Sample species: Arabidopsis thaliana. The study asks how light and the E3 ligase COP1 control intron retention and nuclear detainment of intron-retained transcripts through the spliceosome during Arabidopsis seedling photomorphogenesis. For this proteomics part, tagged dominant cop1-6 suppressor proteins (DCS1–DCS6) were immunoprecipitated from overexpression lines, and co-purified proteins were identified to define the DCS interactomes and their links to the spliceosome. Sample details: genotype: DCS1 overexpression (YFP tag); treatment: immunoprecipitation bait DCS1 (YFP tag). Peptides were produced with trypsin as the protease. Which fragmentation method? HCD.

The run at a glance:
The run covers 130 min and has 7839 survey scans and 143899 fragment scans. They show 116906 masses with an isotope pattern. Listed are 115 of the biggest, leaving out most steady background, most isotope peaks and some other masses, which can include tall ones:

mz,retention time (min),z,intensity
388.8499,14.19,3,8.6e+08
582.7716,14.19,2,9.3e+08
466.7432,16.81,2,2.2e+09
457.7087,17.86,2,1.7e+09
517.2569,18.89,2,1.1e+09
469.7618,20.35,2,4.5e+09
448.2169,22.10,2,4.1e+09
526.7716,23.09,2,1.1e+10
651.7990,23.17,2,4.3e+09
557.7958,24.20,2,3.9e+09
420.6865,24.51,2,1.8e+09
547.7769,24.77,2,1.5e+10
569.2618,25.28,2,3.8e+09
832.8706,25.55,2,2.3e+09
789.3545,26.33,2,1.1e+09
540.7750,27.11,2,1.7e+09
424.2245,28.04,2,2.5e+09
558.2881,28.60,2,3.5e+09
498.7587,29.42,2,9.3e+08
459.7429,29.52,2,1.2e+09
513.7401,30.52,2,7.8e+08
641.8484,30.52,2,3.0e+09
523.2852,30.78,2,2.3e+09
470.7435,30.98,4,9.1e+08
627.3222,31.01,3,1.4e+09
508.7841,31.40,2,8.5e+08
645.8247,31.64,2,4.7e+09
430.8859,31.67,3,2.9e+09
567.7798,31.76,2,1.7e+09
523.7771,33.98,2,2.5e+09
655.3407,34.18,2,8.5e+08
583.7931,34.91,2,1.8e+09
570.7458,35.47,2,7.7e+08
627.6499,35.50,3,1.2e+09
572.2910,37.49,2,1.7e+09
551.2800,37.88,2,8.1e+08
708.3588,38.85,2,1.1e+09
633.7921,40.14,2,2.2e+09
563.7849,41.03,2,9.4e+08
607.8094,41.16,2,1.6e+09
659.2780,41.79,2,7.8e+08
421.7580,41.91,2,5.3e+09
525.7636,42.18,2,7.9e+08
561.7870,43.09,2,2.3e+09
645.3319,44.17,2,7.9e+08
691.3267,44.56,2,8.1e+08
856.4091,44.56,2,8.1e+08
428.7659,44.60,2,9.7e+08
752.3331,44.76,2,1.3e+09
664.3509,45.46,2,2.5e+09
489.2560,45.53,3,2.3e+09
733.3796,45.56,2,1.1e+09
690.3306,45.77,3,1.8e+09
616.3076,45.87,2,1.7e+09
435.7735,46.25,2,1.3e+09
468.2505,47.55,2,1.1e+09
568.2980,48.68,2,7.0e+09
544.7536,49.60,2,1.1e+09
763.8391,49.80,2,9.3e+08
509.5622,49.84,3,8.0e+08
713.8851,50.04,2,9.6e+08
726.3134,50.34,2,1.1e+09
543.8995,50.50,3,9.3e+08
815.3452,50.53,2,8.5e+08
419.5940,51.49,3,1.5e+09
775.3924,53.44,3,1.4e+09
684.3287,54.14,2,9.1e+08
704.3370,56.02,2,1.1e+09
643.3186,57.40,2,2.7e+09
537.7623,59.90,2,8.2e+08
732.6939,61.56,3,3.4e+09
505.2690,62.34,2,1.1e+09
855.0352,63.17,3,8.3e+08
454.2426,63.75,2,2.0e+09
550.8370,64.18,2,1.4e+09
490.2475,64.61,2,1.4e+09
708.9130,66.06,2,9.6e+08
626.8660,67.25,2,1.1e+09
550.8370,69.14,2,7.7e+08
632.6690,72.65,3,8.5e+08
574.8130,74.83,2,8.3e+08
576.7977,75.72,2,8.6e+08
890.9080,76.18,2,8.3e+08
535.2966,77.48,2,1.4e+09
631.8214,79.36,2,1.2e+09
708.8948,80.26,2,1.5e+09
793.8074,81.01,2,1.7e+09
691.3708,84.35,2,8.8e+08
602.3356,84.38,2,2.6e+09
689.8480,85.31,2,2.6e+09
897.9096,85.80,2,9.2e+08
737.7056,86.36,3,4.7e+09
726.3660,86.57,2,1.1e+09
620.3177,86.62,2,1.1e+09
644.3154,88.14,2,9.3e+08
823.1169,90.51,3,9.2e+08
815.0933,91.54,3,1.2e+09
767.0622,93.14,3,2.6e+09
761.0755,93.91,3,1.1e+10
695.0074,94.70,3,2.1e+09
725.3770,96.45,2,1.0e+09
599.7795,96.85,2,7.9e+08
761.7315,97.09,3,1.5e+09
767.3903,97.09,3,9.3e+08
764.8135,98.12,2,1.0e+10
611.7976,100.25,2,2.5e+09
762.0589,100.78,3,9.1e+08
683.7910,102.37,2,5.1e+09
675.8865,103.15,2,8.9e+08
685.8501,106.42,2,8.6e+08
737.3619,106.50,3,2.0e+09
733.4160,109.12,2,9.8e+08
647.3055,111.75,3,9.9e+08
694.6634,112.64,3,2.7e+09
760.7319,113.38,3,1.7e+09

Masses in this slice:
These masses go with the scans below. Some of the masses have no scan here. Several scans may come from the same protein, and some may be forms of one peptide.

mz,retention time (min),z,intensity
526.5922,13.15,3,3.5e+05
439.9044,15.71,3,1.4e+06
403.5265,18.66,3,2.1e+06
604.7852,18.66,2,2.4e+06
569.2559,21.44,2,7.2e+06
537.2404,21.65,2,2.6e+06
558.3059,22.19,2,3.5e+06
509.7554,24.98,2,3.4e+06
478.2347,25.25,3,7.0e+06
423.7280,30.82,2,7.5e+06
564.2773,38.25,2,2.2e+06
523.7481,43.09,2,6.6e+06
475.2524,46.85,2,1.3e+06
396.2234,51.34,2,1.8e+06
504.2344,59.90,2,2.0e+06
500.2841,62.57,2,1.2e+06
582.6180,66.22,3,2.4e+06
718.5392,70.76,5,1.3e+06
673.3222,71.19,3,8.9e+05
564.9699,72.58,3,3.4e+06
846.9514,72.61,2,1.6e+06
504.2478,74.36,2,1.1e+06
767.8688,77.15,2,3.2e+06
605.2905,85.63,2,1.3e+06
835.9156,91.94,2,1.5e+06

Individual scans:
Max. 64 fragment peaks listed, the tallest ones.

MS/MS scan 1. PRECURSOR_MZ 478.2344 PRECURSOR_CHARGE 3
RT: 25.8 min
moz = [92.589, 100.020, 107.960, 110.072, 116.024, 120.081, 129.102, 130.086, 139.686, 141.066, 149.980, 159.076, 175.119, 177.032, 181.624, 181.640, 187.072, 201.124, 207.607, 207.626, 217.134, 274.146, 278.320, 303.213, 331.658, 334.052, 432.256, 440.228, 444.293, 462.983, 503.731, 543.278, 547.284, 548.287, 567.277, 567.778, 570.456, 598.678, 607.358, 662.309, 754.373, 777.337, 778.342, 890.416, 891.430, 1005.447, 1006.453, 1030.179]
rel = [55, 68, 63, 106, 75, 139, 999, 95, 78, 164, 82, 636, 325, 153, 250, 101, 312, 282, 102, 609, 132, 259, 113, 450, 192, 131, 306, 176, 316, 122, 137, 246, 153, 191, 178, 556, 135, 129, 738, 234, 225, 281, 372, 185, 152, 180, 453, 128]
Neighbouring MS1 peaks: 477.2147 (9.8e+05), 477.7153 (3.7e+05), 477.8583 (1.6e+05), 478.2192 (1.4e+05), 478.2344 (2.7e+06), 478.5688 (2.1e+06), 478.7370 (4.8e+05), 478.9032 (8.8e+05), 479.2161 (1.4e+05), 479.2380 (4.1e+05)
Candidate peptides:
1. DAIKDIDDDEKR: very high
From: VTT domain-containing protein (AN1_LOCUS2426, A0A654EHA0)
Ions assigned: 175.119 = y1 | 303.213 = y2 | 432.256 = y3 | 547.284 = y4 | 274.146 = y4 2+ | 662.309 = y5 | 331.658 = y5 2+ | 777.337 = y6 | 890.416 = y7 | 1005.447 = y8 | 567.277 = y9 2+ | 187.072 = b2 | 543.278 = b5 | 207.626 = y3-H2O 2+ | 159.076 = a2

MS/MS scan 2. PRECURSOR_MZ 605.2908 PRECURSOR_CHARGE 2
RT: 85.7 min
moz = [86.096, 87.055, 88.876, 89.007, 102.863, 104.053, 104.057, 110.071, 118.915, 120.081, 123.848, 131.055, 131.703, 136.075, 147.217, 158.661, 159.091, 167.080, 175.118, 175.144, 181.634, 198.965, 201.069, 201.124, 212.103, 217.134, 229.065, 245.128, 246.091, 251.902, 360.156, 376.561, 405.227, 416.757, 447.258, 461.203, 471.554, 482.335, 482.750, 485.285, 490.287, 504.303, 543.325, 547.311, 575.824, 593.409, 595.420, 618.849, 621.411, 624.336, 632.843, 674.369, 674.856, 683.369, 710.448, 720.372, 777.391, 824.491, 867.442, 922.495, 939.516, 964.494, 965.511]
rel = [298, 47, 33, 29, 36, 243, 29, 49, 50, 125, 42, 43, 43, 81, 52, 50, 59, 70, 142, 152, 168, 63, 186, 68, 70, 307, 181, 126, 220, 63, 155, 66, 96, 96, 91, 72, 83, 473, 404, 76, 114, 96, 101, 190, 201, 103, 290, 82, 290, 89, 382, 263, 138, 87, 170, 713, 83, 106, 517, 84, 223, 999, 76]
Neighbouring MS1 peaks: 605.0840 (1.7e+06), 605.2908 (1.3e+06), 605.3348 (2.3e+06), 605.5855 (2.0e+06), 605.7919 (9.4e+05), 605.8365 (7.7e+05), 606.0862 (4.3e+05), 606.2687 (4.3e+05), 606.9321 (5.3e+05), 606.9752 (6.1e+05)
Candidate peptides:
1. MNPFDTVVMR: very high
From: Protein PLASTID MOVEMENT IMPAIRED 1 (PMI1, Q9C8E6)
Ions assigned: 175.118 = y1 | 405.227 = y3 | 720.372 = y6 | 867.442 = y7 | 964.494 = y8 | 482.750 = y8 2+ | 246.091 = b2 | 229.065 = b2-NH3 | 360.156 = int PFD | 461.203 = int PFDT | 87.055 = imm N | 104.053 = imm M | 120.081 = imm F

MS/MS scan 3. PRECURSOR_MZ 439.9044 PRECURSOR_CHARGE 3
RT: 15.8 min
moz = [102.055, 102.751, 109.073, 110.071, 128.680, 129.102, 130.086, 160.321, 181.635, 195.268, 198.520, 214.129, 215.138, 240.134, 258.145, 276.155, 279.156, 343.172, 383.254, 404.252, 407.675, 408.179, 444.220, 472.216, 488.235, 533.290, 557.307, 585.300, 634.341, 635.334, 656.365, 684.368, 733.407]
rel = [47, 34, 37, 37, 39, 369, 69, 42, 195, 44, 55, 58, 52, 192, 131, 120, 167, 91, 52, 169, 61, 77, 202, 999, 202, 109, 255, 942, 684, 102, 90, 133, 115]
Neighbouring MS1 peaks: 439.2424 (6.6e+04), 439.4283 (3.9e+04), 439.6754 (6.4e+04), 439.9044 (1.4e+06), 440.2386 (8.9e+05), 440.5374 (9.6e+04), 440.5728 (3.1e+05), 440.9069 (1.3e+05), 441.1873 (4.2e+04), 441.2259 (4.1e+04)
Candidate peptides:
1. GREELVTEKEK: very high
From: AT2G24420 protein (At2g24420, Q9ZQ26)
Ions assigned: 276.155 = y2 | 404.252 = y3 | 533.290 = y4 | 634.341 = y5 | 733.407 = y6 | 214.129 = b2 | 343.172 = b3 | 472.216 = b4 | 585.300 = b5 | 684.368 = b6 | 129.102 = y1-H2O | 130.086 = y1-NH3 | 258.145 = y2-H2O | 444.220 = a4 | 557.307 = a5 | 488.235 = int TEKE | 102.055 = imm E

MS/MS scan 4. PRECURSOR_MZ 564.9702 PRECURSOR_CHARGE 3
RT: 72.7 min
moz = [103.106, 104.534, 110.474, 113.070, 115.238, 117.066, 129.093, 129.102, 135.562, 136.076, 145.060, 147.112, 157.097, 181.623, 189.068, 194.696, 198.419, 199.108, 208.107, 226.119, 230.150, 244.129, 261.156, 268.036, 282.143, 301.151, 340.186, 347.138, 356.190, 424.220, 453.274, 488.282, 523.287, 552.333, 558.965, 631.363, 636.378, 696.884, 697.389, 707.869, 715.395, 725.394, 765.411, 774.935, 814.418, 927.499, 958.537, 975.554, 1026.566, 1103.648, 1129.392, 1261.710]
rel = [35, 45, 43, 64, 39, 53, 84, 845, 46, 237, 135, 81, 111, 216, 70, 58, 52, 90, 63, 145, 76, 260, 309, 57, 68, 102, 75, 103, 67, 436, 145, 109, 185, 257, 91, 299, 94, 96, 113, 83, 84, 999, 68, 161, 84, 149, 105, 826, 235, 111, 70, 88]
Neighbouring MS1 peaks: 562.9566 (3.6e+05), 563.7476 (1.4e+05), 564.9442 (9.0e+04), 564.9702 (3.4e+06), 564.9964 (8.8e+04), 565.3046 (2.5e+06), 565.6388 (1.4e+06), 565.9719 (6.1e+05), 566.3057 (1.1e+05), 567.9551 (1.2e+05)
Candidate peptides:
1. SGVGMGTKPLELVYNK: very high
From: Subtilisin-like protease SBT1.8 (SBT1.8, Q9ZUF6)
Ions assigned: 147.112 = y1 | 261.156 = y2 | 424.220 = y3 | 523.287 = y4 | 636.378 = y5 | 765.411 = y6 | 975.554 = y8 | 488.282 = y8 2+ | 1103.648 = y9 | 552.333 = y9 2+ | 1261.710 = y11 | 631.363 = y11 2+ | 696.884 = y12 2+ | 725.394 = y13 2+ | 774.935 = y14 2+ | 145.060 = b2 | 244.129 = b3 | 301.151 = b4 | 129.102 = y1-H2O | 958.537 = y8-NH3 | 226.119 = b3-H2O | 707.869 = b14-H2O 2+ | 117.066 = a2 | 558.965 = p-H2O 3+ | 157.097 = int GV | 189.068 = int GM | 230.150 = int TK | 340.186 = int PLE | 347.138 = int GMGT | 453.274 = int PLEL | 136.076 = imm Y | 697.389 = y12 2+ 13C

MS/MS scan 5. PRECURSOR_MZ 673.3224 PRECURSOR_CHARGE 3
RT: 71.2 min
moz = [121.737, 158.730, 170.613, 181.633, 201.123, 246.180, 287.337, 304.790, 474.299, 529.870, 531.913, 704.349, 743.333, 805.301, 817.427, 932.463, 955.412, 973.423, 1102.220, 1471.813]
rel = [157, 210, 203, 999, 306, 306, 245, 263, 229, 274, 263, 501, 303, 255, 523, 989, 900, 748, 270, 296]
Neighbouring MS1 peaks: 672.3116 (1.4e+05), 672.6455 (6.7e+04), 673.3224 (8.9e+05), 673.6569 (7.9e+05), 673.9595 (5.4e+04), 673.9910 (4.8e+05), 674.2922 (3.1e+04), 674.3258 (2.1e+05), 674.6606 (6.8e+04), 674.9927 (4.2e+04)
Candidate peptides:
1. ETLDRENDIDLDDVEVK: high
From: V-type proton ATPase subunit a2 (VHA-a2, Q9SJT7)
Ions assigned: 246.180 = y2 | 474.299 = y4 | 704.349 = y6 | 817.427 = y7 | 932.463 = y8 | 973.423 = b8 | 955.412 = b8-H2O

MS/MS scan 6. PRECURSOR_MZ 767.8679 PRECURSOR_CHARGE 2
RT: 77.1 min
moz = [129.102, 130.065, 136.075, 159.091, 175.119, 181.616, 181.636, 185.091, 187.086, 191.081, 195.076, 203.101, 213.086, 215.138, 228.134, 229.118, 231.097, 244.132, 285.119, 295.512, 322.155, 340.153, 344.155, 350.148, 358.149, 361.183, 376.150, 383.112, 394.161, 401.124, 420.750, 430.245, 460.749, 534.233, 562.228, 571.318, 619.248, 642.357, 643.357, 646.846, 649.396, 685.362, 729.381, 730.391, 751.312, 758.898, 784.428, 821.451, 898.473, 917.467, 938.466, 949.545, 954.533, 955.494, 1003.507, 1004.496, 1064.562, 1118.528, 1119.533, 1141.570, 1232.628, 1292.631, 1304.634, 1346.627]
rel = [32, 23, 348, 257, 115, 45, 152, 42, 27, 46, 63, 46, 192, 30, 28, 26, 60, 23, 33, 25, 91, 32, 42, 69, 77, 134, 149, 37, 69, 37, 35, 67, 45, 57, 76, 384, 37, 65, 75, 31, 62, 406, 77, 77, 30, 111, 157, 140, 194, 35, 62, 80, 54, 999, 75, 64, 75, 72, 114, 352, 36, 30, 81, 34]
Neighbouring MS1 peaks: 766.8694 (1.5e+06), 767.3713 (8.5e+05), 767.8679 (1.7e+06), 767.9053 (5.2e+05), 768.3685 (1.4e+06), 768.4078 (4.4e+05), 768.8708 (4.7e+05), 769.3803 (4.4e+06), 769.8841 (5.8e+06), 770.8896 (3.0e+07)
Candidate peptides:
1. ETYWGNVNPIGER: very high
From: UDP-glucuronic acid decarboxylase 1 (UXS1, Q8VZC0)
Ions assigned: 175.119 = y1 | 361.183 = y3 | 571.318 = y5 | 685.362 = y6 | 784.428 = y7 | 898.473 = y8 | 955.494 = y9 | 1141.570 = y10 | 1304.634 = y11 | 231.097 = b2 | 394.161 = b3 | 344.155 = y3-NH3 | 938.466 = y9-NH3 | 213.086 = b2-H2O | 376.150 = b3-H2O | 562.228 = b4-H2O | 619.248 = b5-H2O | 203.101 = a2 | 322.155 = int YW-CO | 350.148 = int YW | 358.149 = int WGN | 136.075 = imm Y | 159.091 = imm W

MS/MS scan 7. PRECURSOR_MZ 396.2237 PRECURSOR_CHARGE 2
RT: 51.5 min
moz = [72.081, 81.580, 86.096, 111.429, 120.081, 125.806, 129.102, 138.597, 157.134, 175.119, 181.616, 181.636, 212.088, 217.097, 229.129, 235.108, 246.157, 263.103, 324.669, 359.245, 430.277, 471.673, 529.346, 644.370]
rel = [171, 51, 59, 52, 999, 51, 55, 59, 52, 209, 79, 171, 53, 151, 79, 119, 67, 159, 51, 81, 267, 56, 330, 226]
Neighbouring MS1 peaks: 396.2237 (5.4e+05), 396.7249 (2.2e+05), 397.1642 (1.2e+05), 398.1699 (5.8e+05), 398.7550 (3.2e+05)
Candidate peptides:
1. FDVAIAR: very high
From: Similarity to glucose inhibited division protein B (Q9FGA0)
Ions assigned: 175.119 = y1 | 246.157 = y2 | 359.245 = y3 | 430.277 = y4 | 529.346 = y5 | 644.370 = y6 | 263.103 = b2 | 229.129 = y2-NH3 | 235.108 = a2 | 72.081 = imm V | 86.096 = imm L/I | 120.081 = imm F

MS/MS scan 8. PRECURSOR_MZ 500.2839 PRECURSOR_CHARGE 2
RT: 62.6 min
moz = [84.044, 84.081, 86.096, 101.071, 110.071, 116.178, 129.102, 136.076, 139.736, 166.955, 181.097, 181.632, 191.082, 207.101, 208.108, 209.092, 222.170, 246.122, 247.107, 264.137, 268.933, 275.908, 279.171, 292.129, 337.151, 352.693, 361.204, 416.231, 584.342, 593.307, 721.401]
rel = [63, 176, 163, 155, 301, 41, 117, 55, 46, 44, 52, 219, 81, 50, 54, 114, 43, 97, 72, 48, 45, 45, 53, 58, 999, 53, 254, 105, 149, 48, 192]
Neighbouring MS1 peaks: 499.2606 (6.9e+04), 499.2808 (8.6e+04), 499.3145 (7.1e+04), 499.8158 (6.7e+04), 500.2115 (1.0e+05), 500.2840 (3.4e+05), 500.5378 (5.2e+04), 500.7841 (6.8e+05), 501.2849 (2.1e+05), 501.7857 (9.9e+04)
Candidate peptides: not identified

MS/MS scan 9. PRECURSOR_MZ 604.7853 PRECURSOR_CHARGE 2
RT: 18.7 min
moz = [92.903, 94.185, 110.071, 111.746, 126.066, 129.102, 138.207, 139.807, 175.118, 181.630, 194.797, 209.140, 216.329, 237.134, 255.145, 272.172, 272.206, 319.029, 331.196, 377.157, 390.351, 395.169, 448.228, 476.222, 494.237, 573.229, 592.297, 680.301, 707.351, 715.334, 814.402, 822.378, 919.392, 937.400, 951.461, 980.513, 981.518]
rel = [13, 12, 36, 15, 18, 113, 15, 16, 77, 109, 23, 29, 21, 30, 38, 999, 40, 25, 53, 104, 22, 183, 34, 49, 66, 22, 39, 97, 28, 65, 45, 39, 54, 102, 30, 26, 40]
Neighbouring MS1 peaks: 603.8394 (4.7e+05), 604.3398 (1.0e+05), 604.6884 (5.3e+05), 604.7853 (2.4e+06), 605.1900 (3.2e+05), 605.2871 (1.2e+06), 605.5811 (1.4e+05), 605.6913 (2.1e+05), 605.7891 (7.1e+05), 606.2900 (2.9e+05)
Candidate peptides:
1. EQHVNVDDPR: very high
From: Protein PLASTID MOVEMENT IMPAIRED 1 (PMI1, Q9C8E6)
Ions assigned: 175.118 = y1 | 272.172 = y2 | 715.334 = y6 | 814.402 = y7 | 951.461 = y8 | 395.169 = b3 | 494.237 = b4 | 707.351 = b6 | 822.378 = b7 | 937.400 = b8 | 255.145 = y2-NH3 | 377.157 = b3-H2O | 476.222 = b4-H2O | 919.392 = b8-H2O | 209.140 = int HV-CO | 237.134 = int HV | 110.071 = imm H

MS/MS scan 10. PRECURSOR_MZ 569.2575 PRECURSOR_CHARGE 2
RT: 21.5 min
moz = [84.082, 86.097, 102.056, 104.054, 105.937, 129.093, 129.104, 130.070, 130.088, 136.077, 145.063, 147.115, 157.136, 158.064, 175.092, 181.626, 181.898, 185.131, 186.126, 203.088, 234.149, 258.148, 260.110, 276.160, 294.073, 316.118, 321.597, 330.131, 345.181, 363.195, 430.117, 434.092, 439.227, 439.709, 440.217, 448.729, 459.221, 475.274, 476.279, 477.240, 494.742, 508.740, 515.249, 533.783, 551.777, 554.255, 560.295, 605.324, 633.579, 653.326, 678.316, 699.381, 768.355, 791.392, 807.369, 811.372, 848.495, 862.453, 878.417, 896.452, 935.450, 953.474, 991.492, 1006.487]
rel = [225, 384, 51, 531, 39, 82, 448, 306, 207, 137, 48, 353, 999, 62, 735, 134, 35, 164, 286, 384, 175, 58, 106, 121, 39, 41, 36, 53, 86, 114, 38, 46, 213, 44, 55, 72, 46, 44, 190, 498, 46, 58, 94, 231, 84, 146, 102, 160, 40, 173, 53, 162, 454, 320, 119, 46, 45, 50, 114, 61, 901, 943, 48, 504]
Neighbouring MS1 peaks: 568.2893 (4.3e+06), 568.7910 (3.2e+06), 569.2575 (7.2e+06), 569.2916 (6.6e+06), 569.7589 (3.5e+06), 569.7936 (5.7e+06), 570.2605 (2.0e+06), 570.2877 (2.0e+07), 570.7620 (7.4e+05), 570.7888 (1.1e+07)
Candidate peptides:
1. MAGSGEELESK: very high
From: Protein PLASTID MOVEMENT IMPAIRED 1 (PMI1, Q9C8E6)
Ions assigned: 147.115 = y1 | 234.149 = y2 | 363.195 = y3 | 476.279 = y4 | 605.324 = y5 | 791.392 = y7 | 878.417 = y8 | 935.450 = y9 | 1006.487 = y10 | 203.088 = b2 | 260.110 = b3 | 129.104 = y1-H2O | 130.088 = y1-NH3 | 345.181 = y3-H2O | 459.221 = y9-H2O 2+ | 494.742 = y10-H2O 2+ | 175.092 = a2 | 145.063 = int GS | 316.118 = int GEE | 84.082 = imm K-NH3 | 86.097 = imm L/I | 102.056 = imm E | 104.054 = imm M

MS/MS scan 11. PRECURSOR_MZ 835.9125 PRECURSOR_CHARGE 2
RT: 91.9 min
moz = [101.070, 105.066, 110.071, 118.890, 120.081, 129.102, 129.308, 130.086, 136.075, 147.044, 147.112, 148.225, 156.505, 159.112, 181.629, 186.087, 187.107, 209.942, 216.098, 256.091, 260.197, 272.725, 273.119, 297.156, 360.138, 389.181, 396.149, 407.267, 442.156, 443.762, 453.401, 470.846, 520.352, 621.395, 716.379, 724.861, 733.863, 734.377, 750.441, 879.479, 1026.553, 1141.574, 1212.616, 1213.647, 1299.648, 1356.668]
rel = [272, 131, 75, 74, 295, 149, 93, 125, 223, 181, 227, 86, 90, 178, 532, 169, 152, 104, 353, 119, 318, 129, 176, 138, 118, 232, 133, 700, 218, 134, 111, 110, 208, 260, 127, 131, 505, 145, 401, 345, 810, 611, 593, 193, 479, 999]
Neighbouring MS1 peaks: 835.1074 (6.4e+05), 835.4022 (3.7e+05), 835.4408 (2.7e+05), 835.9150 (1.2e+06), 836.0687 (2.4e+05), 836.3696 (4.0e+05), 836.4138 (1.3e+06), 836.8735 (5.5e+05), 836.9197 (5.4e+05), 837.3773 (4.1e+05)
Candidate peptides:
1. VSQGSADFEETLFIK: very high
From: Protein PLASTID MOVEMENT IMPAIRED 1 (PMI1, Q9C8E6)
Ions assigned: 147.112 = y1 | 260.197 = y2 | 407.267 = y3 | 520.352 = y4 | 621.395 = y5 | 750.441 = y6 | 879.479 = y7 | 1026.553 = y8 | 1141.574 = y9 | 1212.616 = y10 | 1299.648 = y11 | 1356.668 = y12 | 187.107 = b2 | 129.102 = y1-H2O | 130.086 = y1-NH3 | 733.863 = y13-H2O 2+ | 297.156 = b3-H2O | 159.112 = a2 | 186.087 = int QG | 216.098 = int SQ | 273.119 = int SQG | 360.138 = int EET | 101.070 = imm Q | 120.081 = imm F

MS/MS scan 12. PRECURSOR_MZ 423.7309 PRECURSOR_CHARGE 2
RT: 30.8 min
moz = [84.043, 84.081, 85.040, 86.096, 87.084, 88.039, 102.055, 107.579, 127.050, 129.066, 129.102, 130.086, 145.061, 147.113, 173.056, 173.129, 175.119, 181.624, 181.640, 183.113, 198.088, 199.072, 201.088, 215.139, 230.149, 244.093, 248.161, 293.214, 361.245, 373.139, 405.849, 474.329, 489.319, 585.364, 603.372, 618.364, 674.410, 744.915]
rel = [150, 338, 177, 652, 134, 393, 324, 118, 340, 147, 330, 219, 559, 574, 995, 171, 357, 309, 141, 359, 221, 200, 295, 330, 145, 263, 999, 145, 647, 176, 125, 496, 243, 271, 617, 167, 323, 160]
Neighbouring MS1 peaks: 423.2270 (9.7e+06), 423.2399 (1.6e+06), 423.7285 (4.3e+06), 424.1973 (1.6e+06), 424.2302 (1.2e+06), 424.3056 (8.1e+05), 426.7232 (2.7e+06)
Candidate peptides:
1. DGAEILTK: very high
From: Methionine aminopeptidase 1D, chloroplastic/mitochondrial (MAP1D, Q9FV50)
Ions assigned: 147.113 = y1 | 248.161 = y2 | 361.245 = y3 | 474.329 = y4 | 603.372 = y5 | 674.410 = y6 | 173.056 = b2 | 244.093 = b3 | 373.139 = b4 | 129.102 = y1-H2O | 130.086 = y1-NH3 | 230.149 = y2-H2O | 585.364 = y5-H2O | 88.039 = a1 | 145.061 = a2 | 129.066 = int GA | 201.088 = int AE | 215.139 = int LT | 84.043 = imm E-H2O | 84.081 = imm K-NH3 | 86.096 = imm L/I | 102.055 = imm E

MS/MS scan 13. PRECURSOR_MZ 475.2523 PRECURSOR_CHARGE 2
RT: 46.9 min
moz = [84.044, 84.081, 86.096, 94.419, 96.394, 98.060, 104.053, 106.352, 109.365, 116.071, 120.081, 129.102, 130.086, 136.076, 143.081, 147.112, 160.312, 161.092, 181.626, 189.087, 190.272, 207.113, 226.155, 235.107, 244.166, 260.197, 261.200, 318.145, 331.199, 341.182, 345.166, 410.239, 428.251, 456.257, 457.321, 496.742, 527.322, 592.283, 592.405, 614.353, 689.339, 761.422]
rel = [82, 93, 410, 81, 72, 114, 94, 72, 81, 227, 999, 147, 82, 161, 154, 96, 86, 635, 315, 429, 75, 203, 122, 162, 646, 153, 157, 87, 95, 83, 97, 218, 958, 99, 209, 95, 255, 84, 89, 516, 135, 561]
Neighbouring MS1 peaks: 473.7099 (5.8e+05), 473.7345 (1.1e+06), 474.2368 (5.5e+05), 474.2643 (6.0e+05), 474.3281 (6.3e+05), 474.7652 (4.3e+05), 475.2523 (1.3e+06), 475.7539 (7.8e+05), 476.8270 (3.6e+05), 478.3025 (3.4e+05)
Candidate peptides:
1. TSFSVPSPK: very high
From: Protein PLASTID MOVEMENT IMPAIRED 1 (PMI1, Q9C8E6)
Ions assigned: 147.112 = y1 | 244.166 = y2 | 331.199 = y3 | 428.251 = y4 | 527.322 = y5 | 614.353 = y6 | 761.422 = y7 | 189.087 = b2 | 129.102 = y1-H2O | 130.086 = y1-NH3 | 226.155 = y2-H2O | 410.239 = y4-H2O | 318.145 = b3-H2O | 161.092 = a2 | 207.113 = int SF-CO | 235.107 = int SF | 84.081 = imm K-NH3 | 120.081 = imm F

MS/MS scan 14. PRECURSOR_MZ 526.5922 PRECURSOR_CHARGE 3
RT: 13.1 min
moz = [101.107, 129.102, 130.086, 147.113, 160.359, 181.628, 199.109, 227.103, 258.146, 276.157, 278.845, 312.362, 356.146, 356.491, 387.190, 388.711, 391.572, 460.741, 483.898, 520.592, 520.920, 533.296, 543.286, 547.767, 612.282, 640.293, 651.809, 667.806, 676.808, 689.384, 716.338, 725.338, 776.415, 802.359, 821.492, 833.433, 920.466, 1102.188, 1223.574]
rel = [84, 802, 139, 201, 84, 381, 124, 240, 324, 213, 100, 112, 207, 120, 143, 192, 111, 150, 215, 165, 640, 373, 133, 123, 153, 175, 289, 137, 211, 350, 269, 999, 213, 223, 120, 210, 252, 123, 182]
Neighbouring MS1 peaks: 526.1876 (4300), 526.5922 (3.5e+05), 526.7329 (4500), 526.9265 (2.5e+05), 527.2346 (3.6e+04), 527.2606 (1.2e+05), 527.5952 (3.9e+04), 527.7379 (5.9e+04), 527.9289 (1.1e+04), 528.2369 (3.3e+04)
Candidate peptides:
1. KPEESSSGSGVKEEK: very high
From: Protein PLASTID MOVEMENT IMPAIRED 1 (PMI1, Q9C8E6)
Ions assigned: 147.113 = y1 | 276.157 = y2 | 533.296 = y4 | 689.384 = y6 | 776.415 = y7 | 388.711 = y7 2+ | 833.433 = y8 | 920.466 = y9 | 460.741 = y9 2+ | 547.767 = y11 2+ | 1223.574 = y12 | 612.282 = y12 2+ | 676.808 = y13 2+ | 725.338 = y14 2+ | 483.898 = y14 3+ | 802.359 = b8 | 651.809 = b13 2+ | 716.338 = b14 2+ | 129.102 = y1-H2O | 130.086 = y1-NH3 | 258.146 = y2-H2O | 387.190 = y3-H2O | 667.806 = y13-H2O 2+ | 640.293 = b6-H2O | 101.107 = a1 | 520.592 = p-H2O 3+ | 520.920 = p-NH3 3+ | 199.109 = int PE-CO | 227.103 = int PE | 356.146 = int PEE

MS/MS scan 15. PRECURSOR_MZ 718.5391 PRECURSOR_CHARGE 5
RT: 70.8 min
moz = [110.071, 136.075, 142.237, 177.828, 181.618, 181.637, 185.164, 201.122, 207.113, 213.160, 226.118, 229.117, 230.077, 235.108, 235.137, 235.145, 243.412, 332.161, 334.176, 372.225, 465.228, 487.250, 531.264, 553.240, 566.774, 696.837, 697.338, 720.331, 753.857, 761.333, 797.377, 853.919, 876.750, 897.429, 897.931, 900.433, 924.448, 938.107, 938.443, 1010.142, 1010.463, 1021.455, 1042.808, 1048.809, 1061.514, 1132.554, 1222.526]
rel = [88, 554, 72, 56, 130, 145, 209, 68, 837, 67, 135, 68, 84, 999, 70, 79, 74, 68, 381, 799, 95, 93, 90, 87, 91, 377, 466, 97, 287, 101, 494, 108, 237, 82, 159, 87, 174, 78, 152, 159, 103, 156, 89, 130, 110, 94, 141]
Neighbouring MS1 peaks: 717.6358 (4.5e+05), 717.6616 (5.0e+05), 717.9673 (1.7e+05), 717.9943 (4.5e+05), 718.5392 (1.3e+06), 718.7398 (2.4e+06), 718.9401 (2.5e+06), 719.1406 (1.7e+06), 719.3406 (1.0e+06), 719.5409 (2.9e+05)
Candidate peptides:
1. AYVLDNTNAPLHDAADNSLSNPYAHGSGHVDPQK: high
From: Subtilisin-like protease SBT1.8 (SBT1.8, Q9ZUF6)
Ions assigned: 372.225 = y3 | 487.250 = y4 | 924.448 = y9 | 1061.514 = y10 | 531.264 = y10 2+ | 1132.554 = y11 | 566.774 = y11 2+ | 696.837 = y13 2+ | 753.857 = y14 2+ | 797.377 = y15 2+ | 853.919 = y16 2+ | 897.429 = y17 2+ | 938.107 = y27 3+ | 235.108 = b2 | 334.176 = b3 | 207.113 = a2 | 897.931 = p 4+ | 185.164 = int VL-CO | 201.122 = int SL | 213.160 = int VL | 226.118 = int PQ | 229.117 = int LD | 230.077 = int DN | 332.161 = int PYA | 110.071 = imm H | 136.075 = imm Y | 697.338 = y13 2+ 13C | 938.443 = y27 3+ 13C

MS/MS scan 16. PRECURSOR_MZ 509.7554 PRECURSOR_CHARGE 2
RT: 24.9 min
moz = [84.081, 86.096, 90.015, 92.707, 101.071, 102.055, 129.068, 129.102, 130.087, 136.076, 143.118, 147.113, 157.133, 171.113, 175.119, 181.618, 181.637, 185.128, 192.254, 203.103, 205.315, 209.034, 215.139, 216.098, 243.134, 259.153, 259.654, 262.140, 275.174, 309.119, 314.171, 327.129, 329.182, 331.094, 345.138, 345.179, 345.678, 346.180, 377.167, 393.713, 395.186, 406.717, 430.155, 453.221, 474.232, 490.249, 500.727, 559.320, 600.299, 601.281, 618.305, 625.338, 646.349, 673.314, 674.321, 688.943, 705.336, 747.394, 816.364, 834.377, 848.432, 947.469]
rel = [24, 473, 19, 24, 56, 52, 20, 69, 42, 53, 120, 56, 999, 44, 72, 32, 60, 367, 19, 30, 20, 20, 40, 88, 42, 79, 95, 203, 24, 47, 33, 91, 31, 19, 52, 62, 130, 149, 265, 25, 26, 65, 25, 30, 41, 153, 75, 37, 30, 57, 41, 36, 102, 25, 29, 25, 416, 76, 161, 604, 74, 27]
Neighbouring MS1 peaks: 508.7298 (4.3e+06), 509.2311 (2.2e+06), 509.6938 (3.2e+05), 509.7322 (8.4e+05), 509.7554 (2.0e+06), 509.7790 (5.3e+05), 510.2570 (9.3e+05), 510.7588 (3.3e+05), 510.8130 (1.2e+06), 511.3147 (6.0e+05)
Candidate peptides:
1. ALESQIDDK: very high
From: AT2G24420 protein (At2g24420, Q9ZQ26)
Ions assigned: 147.113 = y1 | 262.140 = y2 | 377.167 = y3 | 490.249 = y4 | 618.305 = y5 | 705.336 = y6 | 834.377 = y7 | 947.469 = y8 | 474.232 = y8 2+ | 185.128 = b2 | 314.171 = b3 | 129.102 = y1-H2O | 130.087 = y1-NH3 | 600.299 = y5-H2O | 601.281 = y5-NH3 | 816.364 = y7-H2O | 157.133 = a2 | 215.139 = int LE-CO | 216.098 = int SQ | 243.134 = int LE | 327.129 = int ESQ-H2O | 329.182 = int SQI | 345.138 = int ESQ | 84.081 = imm K-NH3 | 86.096 = imm L/I | 101.071 = imm Q | 102.055 = imm E

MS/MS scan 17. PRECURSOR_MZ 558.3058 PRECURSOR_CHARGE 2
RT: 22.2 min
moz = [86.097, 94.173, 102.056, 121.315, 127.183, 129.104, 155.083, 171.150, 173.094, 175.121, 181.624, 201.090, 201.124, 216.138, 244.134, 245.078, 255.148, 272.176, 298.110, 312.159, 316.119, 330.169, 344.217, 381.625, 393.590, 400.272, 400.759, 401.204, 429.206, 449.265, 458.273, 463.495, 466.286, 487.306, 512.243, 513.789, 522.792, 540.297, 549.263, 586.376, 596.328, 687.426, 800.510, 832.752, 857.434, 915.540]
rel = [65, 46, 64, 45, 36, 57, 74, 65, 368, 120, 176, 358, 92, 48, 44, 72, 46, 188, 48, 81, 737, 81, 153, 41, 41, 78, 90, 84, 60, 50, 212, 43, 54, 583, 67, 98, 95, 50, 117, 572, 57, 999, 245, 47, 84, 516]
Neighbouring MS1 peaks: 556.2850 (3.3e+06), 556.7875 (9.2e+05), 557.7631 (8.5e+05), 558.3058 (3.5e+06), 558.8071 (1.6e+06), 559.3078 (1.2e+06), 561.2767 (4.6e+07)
Candidate peptides:
1. AEDLTVSKPR: very high
From: Protein PLASTID MOVEMENT IMPAIRED 1 (PMI1, Q9C8E6)
Ions assigned: 175.121 = y1 | 272.176 = y2 | 400.272 = y3 | 487.306 = y4 | 586.376 = y5 | 687.426 = y6 | 344.217 = y6 2+ | 800.510 = y7 | 400.759 = y7 2+ | 915.540 = y8 | 458.273 = y8 2+ | 522.792 = y9 2+ | 201.090 = b2 | 316.119 = b3 | 429.206 = b4 | 255.148 = y2-NH3 | 449.265 = y8-H2O 2+ | 513.789 = y9-H2O 2+ | 298.110 = b3-H2O | 512.243 = b5-H2O | 173.094 = a2 | 201.124 = int TV | 216.138 = int SK | 312.159 = int DLT-H2O | 330.169 = int DLT | 86.097 = imm L/I | 102.056 = imm E

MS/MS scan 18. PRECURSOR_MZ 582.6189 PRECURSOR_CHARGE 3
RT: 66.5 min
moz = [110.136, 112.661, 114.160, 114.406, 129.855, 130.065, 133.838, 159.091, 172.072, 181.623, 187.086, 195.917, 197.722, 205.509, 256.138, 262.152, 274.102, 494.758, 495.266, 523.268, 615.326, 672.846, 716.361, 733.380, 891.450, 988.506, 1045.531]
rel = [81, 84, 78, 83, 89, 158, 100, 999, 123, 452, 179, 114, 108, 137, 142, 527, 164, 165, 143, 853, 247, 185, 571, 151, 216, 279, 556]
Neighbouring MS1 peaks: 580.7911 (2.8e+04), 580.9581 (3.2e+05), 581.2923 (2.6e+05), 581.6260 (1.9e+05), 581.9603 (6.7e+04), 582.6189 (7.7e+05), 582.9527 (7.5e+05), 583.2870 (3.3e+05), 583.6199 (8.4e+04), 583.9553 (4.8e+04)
Candidate peptides:
1. AGWSDAIGPTGLDKDSR: very high
From: Subtilisin-like protease SBT1.8 (SBT1.8, Q9ZUF6)
Ions assigned: 262.152 = y2 | 733.380 = y6 | 891.450 = y8 | 988.506 = y9 | 494.758 = y9 2+ | 1045.531 = y10 | 523.268 = y10 2+ | 615.326 = y12 2+ | 672.846 = y13 2+ | 716.361 = y14 2+ | 274.102 = int SDA | 159.091 = imm W

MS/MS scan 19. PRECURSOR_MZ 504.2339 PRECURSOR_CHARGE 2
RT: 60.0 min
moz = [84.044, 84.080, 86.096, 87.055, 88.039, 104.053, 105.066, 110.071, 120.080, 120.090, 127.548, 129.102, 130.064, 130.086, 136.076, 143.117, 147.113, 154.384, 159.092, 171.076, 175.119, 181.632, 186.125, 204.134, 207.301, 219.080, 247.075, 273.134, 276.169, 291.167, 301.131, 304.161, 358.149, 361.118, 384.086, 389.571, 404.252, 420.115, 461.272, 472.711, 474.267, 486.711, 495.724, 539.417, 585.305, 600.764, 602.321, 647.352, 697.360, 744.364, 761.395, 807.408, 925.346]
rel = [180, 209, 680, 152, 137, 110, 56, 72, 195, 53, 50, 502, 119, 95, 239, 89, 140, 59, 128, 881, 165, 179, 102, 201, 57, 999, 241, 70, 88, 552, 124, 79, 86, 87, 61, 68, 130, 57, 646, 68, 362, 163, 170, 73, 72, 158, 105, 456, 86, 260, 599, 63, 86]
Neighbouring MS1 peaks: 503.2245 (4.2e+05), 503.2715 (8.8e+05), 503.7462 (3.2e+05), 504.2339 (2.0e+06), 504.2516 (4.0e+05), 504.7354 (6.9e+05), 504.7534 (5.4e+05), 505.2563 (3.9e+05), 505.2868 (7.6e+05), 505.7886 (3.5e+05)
Candidate peptides:
1. DMNWGLSGK: very high
From: Protein PLASTID MOVEMENT IMPAIRED 1 (PMI1, Q9C8E6)
Ions assigned: 147.113 = y1 | 204.134 = y2 | 291.167 = y3 | 404.252 = y4 | 461.272 = y5 | 647.352 = y6 | 761.395 = y7 | 247.075 = b2 | 361.118 = b3 | 129.102 = y1-H2O | 130.086 = y1-NH3 | 186.125 = y2-H2O | 744.364 = y7-NH3 | 88.039 = a1 | 219.080 = a2 | 495.724 = p-NH3 2+ | 273.134 = int NW-CO | 301.131 = int NW | 358.149 = int NWG | 84.080 = imm K-NH3 | 86.096 = imm L/I | 87.055 = imm N | 104.053 = imm M | 159.092 = imm W

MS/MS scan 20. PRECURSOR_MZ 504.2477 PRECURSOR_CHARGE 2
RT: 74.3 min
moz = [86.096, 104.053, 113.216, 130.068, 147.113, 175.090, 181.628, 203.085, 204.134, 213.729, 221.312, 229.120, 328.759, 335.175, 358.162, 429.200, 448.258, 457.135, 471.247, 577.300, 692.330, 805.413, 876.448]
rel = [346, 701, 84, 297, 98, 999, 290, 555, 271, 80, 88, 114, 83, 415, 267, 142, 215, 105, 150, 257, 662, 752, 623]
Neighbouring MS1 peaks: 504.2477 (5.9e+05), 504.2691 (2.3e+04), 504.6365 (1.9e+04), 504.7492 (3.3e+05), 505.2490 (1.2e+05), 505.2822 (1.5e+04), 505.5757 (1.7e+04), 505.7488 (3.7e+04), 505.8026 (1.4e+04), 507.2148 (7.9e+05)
Candidate peptides:
1. MAIDELMGK: very high
From: Protein PLASTID MOVEMENT IMPAIRED 1 (PMI1, Q9C8E6)
Ions assigned: 147.113 = y1 | 204.134 = y2 | 335.175 = y3 | 448.258 = y4 | 577.300 = y5 | 692.330 = y6 | 805.413 = y7 | 876.448 = y8 | 203.085 = b2 | 175.090 = a2 | 229.120 = int ID | 358.162 = int IDE | 429.200 = int AIDE | 471.247 = int IDEL | 86.096 = imm L/I | 104.053 = imm M

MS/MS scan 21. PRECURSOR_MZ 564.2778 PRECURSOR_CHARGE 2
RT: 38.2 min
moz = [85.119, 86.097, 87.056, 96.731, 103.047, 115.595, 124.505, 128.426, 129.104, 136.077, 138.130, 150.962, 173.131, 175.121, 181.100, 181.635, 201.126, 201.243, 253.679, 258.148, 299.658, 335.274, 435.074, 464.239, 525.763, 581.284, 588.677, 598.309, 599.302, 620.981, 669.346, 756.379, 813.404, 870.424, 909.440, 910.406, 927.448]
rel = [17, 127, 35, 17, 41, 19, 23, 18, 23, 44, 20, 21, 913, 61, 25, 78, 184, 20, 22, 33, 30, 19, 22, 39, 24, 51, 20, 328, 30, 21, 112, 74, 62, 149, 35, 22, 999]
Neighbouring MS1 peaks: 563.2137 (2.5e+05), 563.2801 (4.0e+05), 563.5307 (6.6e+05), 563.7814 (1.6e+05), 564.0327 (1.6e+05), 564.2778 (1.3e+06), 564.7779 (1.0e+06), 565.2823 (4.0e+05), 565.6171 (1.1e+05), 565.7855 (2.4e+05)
Candidate peptides:
1. SLGGGSAPYYR: very high
From: Subtilisin-like protease SBT1.8 (SBT1.8, Q9ZUF6)
Ions assigned: 175.121 = y1 | 598.309 = y4 | 669.346 = y5 | 756.379 = y6 | 813.404 = y7 | 870.424 = y8 | 927.448 = y9 | 201.126 = b2 | 258.148 = b3 | 581.284 = y4-NH3 | 909.440 = y9-H2O | 910.406 = y9-NH3 | 173.131 = a2 | 86.097 = imm L/I | 136.077 = imm Y

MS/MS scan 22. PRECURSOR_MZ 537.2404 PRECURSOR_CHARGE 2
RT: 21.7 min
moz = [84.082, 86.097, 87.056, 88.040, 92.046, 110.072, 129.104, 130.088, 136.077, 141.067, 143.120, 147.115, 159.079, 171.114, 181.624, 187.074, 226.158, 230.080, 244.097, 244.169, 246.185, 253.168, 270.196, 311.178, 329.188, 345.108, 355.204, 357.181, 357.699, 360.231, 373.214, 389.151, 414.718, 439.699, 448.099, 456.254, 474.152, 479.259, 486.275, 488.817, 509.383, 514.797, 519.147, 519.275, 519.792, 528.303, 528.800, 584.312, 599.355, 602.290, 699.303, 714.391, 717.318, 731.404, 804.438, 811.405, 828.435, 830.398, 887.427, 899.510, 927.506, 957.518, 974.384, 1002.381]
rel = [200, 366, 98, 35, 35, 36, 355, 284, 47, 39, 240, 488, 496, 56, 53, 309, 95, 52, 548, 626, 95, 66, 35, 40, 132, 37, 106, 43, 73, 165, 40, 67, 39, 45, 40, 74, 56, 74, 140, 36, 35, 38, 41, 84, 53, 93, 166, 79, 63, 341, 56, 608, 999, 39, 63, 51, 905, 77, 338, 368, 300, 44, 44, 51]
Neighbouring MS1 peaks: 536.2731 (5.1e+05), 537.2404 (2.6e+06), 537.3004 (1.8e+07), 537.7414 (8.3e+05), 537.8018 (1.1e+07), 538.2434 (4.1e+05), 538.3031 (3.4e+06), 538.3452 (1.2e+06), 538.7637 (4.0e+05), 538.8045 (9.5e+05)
Candidate peptides:
1. DAGIDGGDEPK: very high
From: AT2G24420 protein (At2g24420, Q9ZQ26)
Ions assigned: 147.115 = y1 | 244.169 = y2 | 373.214 = y3 | 602.290 = y6 | 717.318 = y7 | 830.398 = y8 | 887.427 = y9 | 187.074 = b2 | 244.097 = b3 | 357.181 = b4 | 129.104 = y1-H2O | 130.088 = y1-NH3 | 226.158 = y2-H2O | 355.204 = y3-H2O | 699.303 = y7-H2O | 88.040 = a1 | 159.079 = a2 | 329.188 = a4 | 143.120 = int GI-CO | 171.114 = int GI | 230.080 = int DGG | 345.108 = int DGGD | 84.082 = imm K-NH3 | 86.097 = imm L/I

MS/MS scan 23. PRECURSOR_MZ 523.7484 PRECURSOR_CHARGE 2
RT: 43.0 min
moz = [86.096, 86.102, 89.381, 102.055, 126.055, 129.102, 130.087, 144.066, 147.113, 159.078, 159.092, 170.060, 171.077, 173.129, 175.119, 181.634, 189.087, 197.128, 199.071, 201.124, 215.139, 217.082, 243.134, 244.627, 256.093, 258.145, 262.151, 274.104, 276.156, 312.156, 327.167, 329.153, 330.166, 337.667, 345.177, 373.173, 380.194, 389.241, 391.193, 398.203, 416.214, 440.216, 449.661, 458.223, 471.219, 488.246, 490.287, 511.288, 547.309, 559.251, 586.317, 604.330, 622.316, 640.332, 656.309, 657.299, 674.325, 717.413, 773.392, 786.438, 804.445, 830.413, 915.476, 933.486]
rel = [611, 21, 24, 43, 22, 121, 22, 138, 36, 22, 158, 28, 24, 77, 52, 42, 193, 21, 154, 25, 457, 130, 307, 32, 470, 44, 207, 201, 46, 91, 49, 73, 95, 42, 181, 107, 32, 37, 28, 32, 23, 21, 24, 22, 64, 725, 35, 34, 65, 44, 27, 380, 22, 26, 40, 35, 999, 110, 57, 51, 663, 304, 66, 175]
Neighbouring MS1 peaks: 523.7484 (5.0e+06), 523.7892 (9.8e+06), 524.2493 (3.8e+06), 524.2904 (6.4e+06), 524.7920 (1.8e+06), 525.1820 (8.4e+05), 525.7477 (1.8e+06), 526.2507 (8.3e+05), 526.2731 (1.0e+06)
Candidate peptides:
1. DTGVWPESR: very high
From: Subtilisin-like protease SBT1.8 (SBT1.8, Q9ZUF6)
Ions assigned: 175.119 = y1 | 262.151 = y2 | 391.193 = y3 | 488.246 = y4 | 244.627 = y4 2+ | 674.325 = y5 | 337.667 = y5 2+ | 773.392 = y6 | 830.413 = y7 | 217.082 = b2 | 274.104 = b3 | 373.173 = b4 | 559.251 = b5 | 656.309 = b6 | 471.219 = y4-NH3 | 657.299 = y5-NH3 | 329.153 = y5-NH3 2+ | 199.071 = b2-H2O | 256.093 = b3-H2O | 189.087 = a2 | 345.177 = a4 | 159.078 = int TG | 258.145 = int TGV | 102.055 = imm E | 159.092 = imm W

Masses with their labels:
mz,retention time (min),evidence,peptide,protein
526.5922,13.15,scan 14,KPEESSSGSGVKEEK,PMI1
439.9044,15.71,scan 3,GREELVTEKEK,AT2G24420 protein (Q9ZQ26)
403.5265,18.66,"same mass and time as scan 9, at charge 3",EQHVNVDDPR,PMI1
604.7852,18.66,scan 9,EQHVNVDDPR,PMI1
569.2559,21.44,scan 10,MAGSGEELESK,PMI1
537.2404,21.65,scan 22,DAGIDGGDEPK,AT2G24420 protein (Q9ZQ26)
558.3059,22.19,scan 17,AEDLTVSKPR,PMI1
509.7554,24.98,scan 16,ALESQIDDK,AT2G24420 protein (Q9ZQ26)
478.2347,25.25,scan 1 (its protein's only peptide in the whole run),DAIKDIDDDEKR,VTT domain-containing protein (A0A654EHA0) (rests on one peptide)
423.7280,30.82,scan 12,DGAEILTK,MAP1D
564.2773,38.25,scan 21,SLGGGSAPYYR,SBT1.8
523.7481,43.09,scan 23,DTGVWPESR,SBT1.8
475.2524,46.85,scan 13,TSFSVPSPK,PMI1
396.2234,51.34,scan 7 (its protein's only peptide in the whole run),FDVAIAR,Similarity to glucose inhibited division protein B (Q9FGA0) (rests on one peptide)
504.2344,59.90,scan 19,DMNWGLSGK,PMI1
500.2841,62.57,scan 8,unknown,-
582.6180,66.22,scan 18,AGWSDAIGPTGLDKDSR,SBT1.8
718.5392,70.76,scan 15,AYVLDNTNAPLHDAADNSLSNPYAHGSGHVDPQK,SBT1.8
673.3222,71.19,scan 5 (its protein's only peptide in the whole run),ETLDRENDIDLDDVEVK,VHA-a2 (rests on one peptide)
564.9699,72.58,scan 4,SGVGMGTKPLELVYNK,SBT1.8
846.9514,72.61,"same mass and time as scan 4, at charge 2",SGVGMGTKPLELVYNK,SBT1.8
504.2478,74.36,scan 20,MAIDELMGK,PMI1
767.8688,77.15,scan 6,ETYWGNVNPIGER,UXS1
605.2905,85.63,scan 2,MNPFDTVVMR,PMI1
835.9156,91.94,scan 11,VSQGSADFEETLFIK,PMI1

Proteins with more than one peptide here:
- Scans 2, 9, 10, 11, 13, 14, 17, 19 and 20: 9 peptides of Protein PLASTID MOVEMENT IMPAIRED 1 (PMI1, Q9C8E6). These scans cover residues 64-73, 105-119, 183-197, 262-270, 322-330, 420-429, 538-547, 579-589 and 594-602 of its 843 residues.
- Scans 3, 16 and 22: 3 peptides of AT2G24420 protein (At2g24420, Q9ZQ26). These scans cover residues 26-36, 55-63 and 69-79 of its 440 residues.
- Scans 4, 15, 18, 21 and 23: 5 peptides of Subtilisin-like protease SBT1.8 (SBT1.8, Q9ZUF6). These scans cover residues 134-142, 277-287, 356-371, 509-525 and 569-602 of its 754 residues.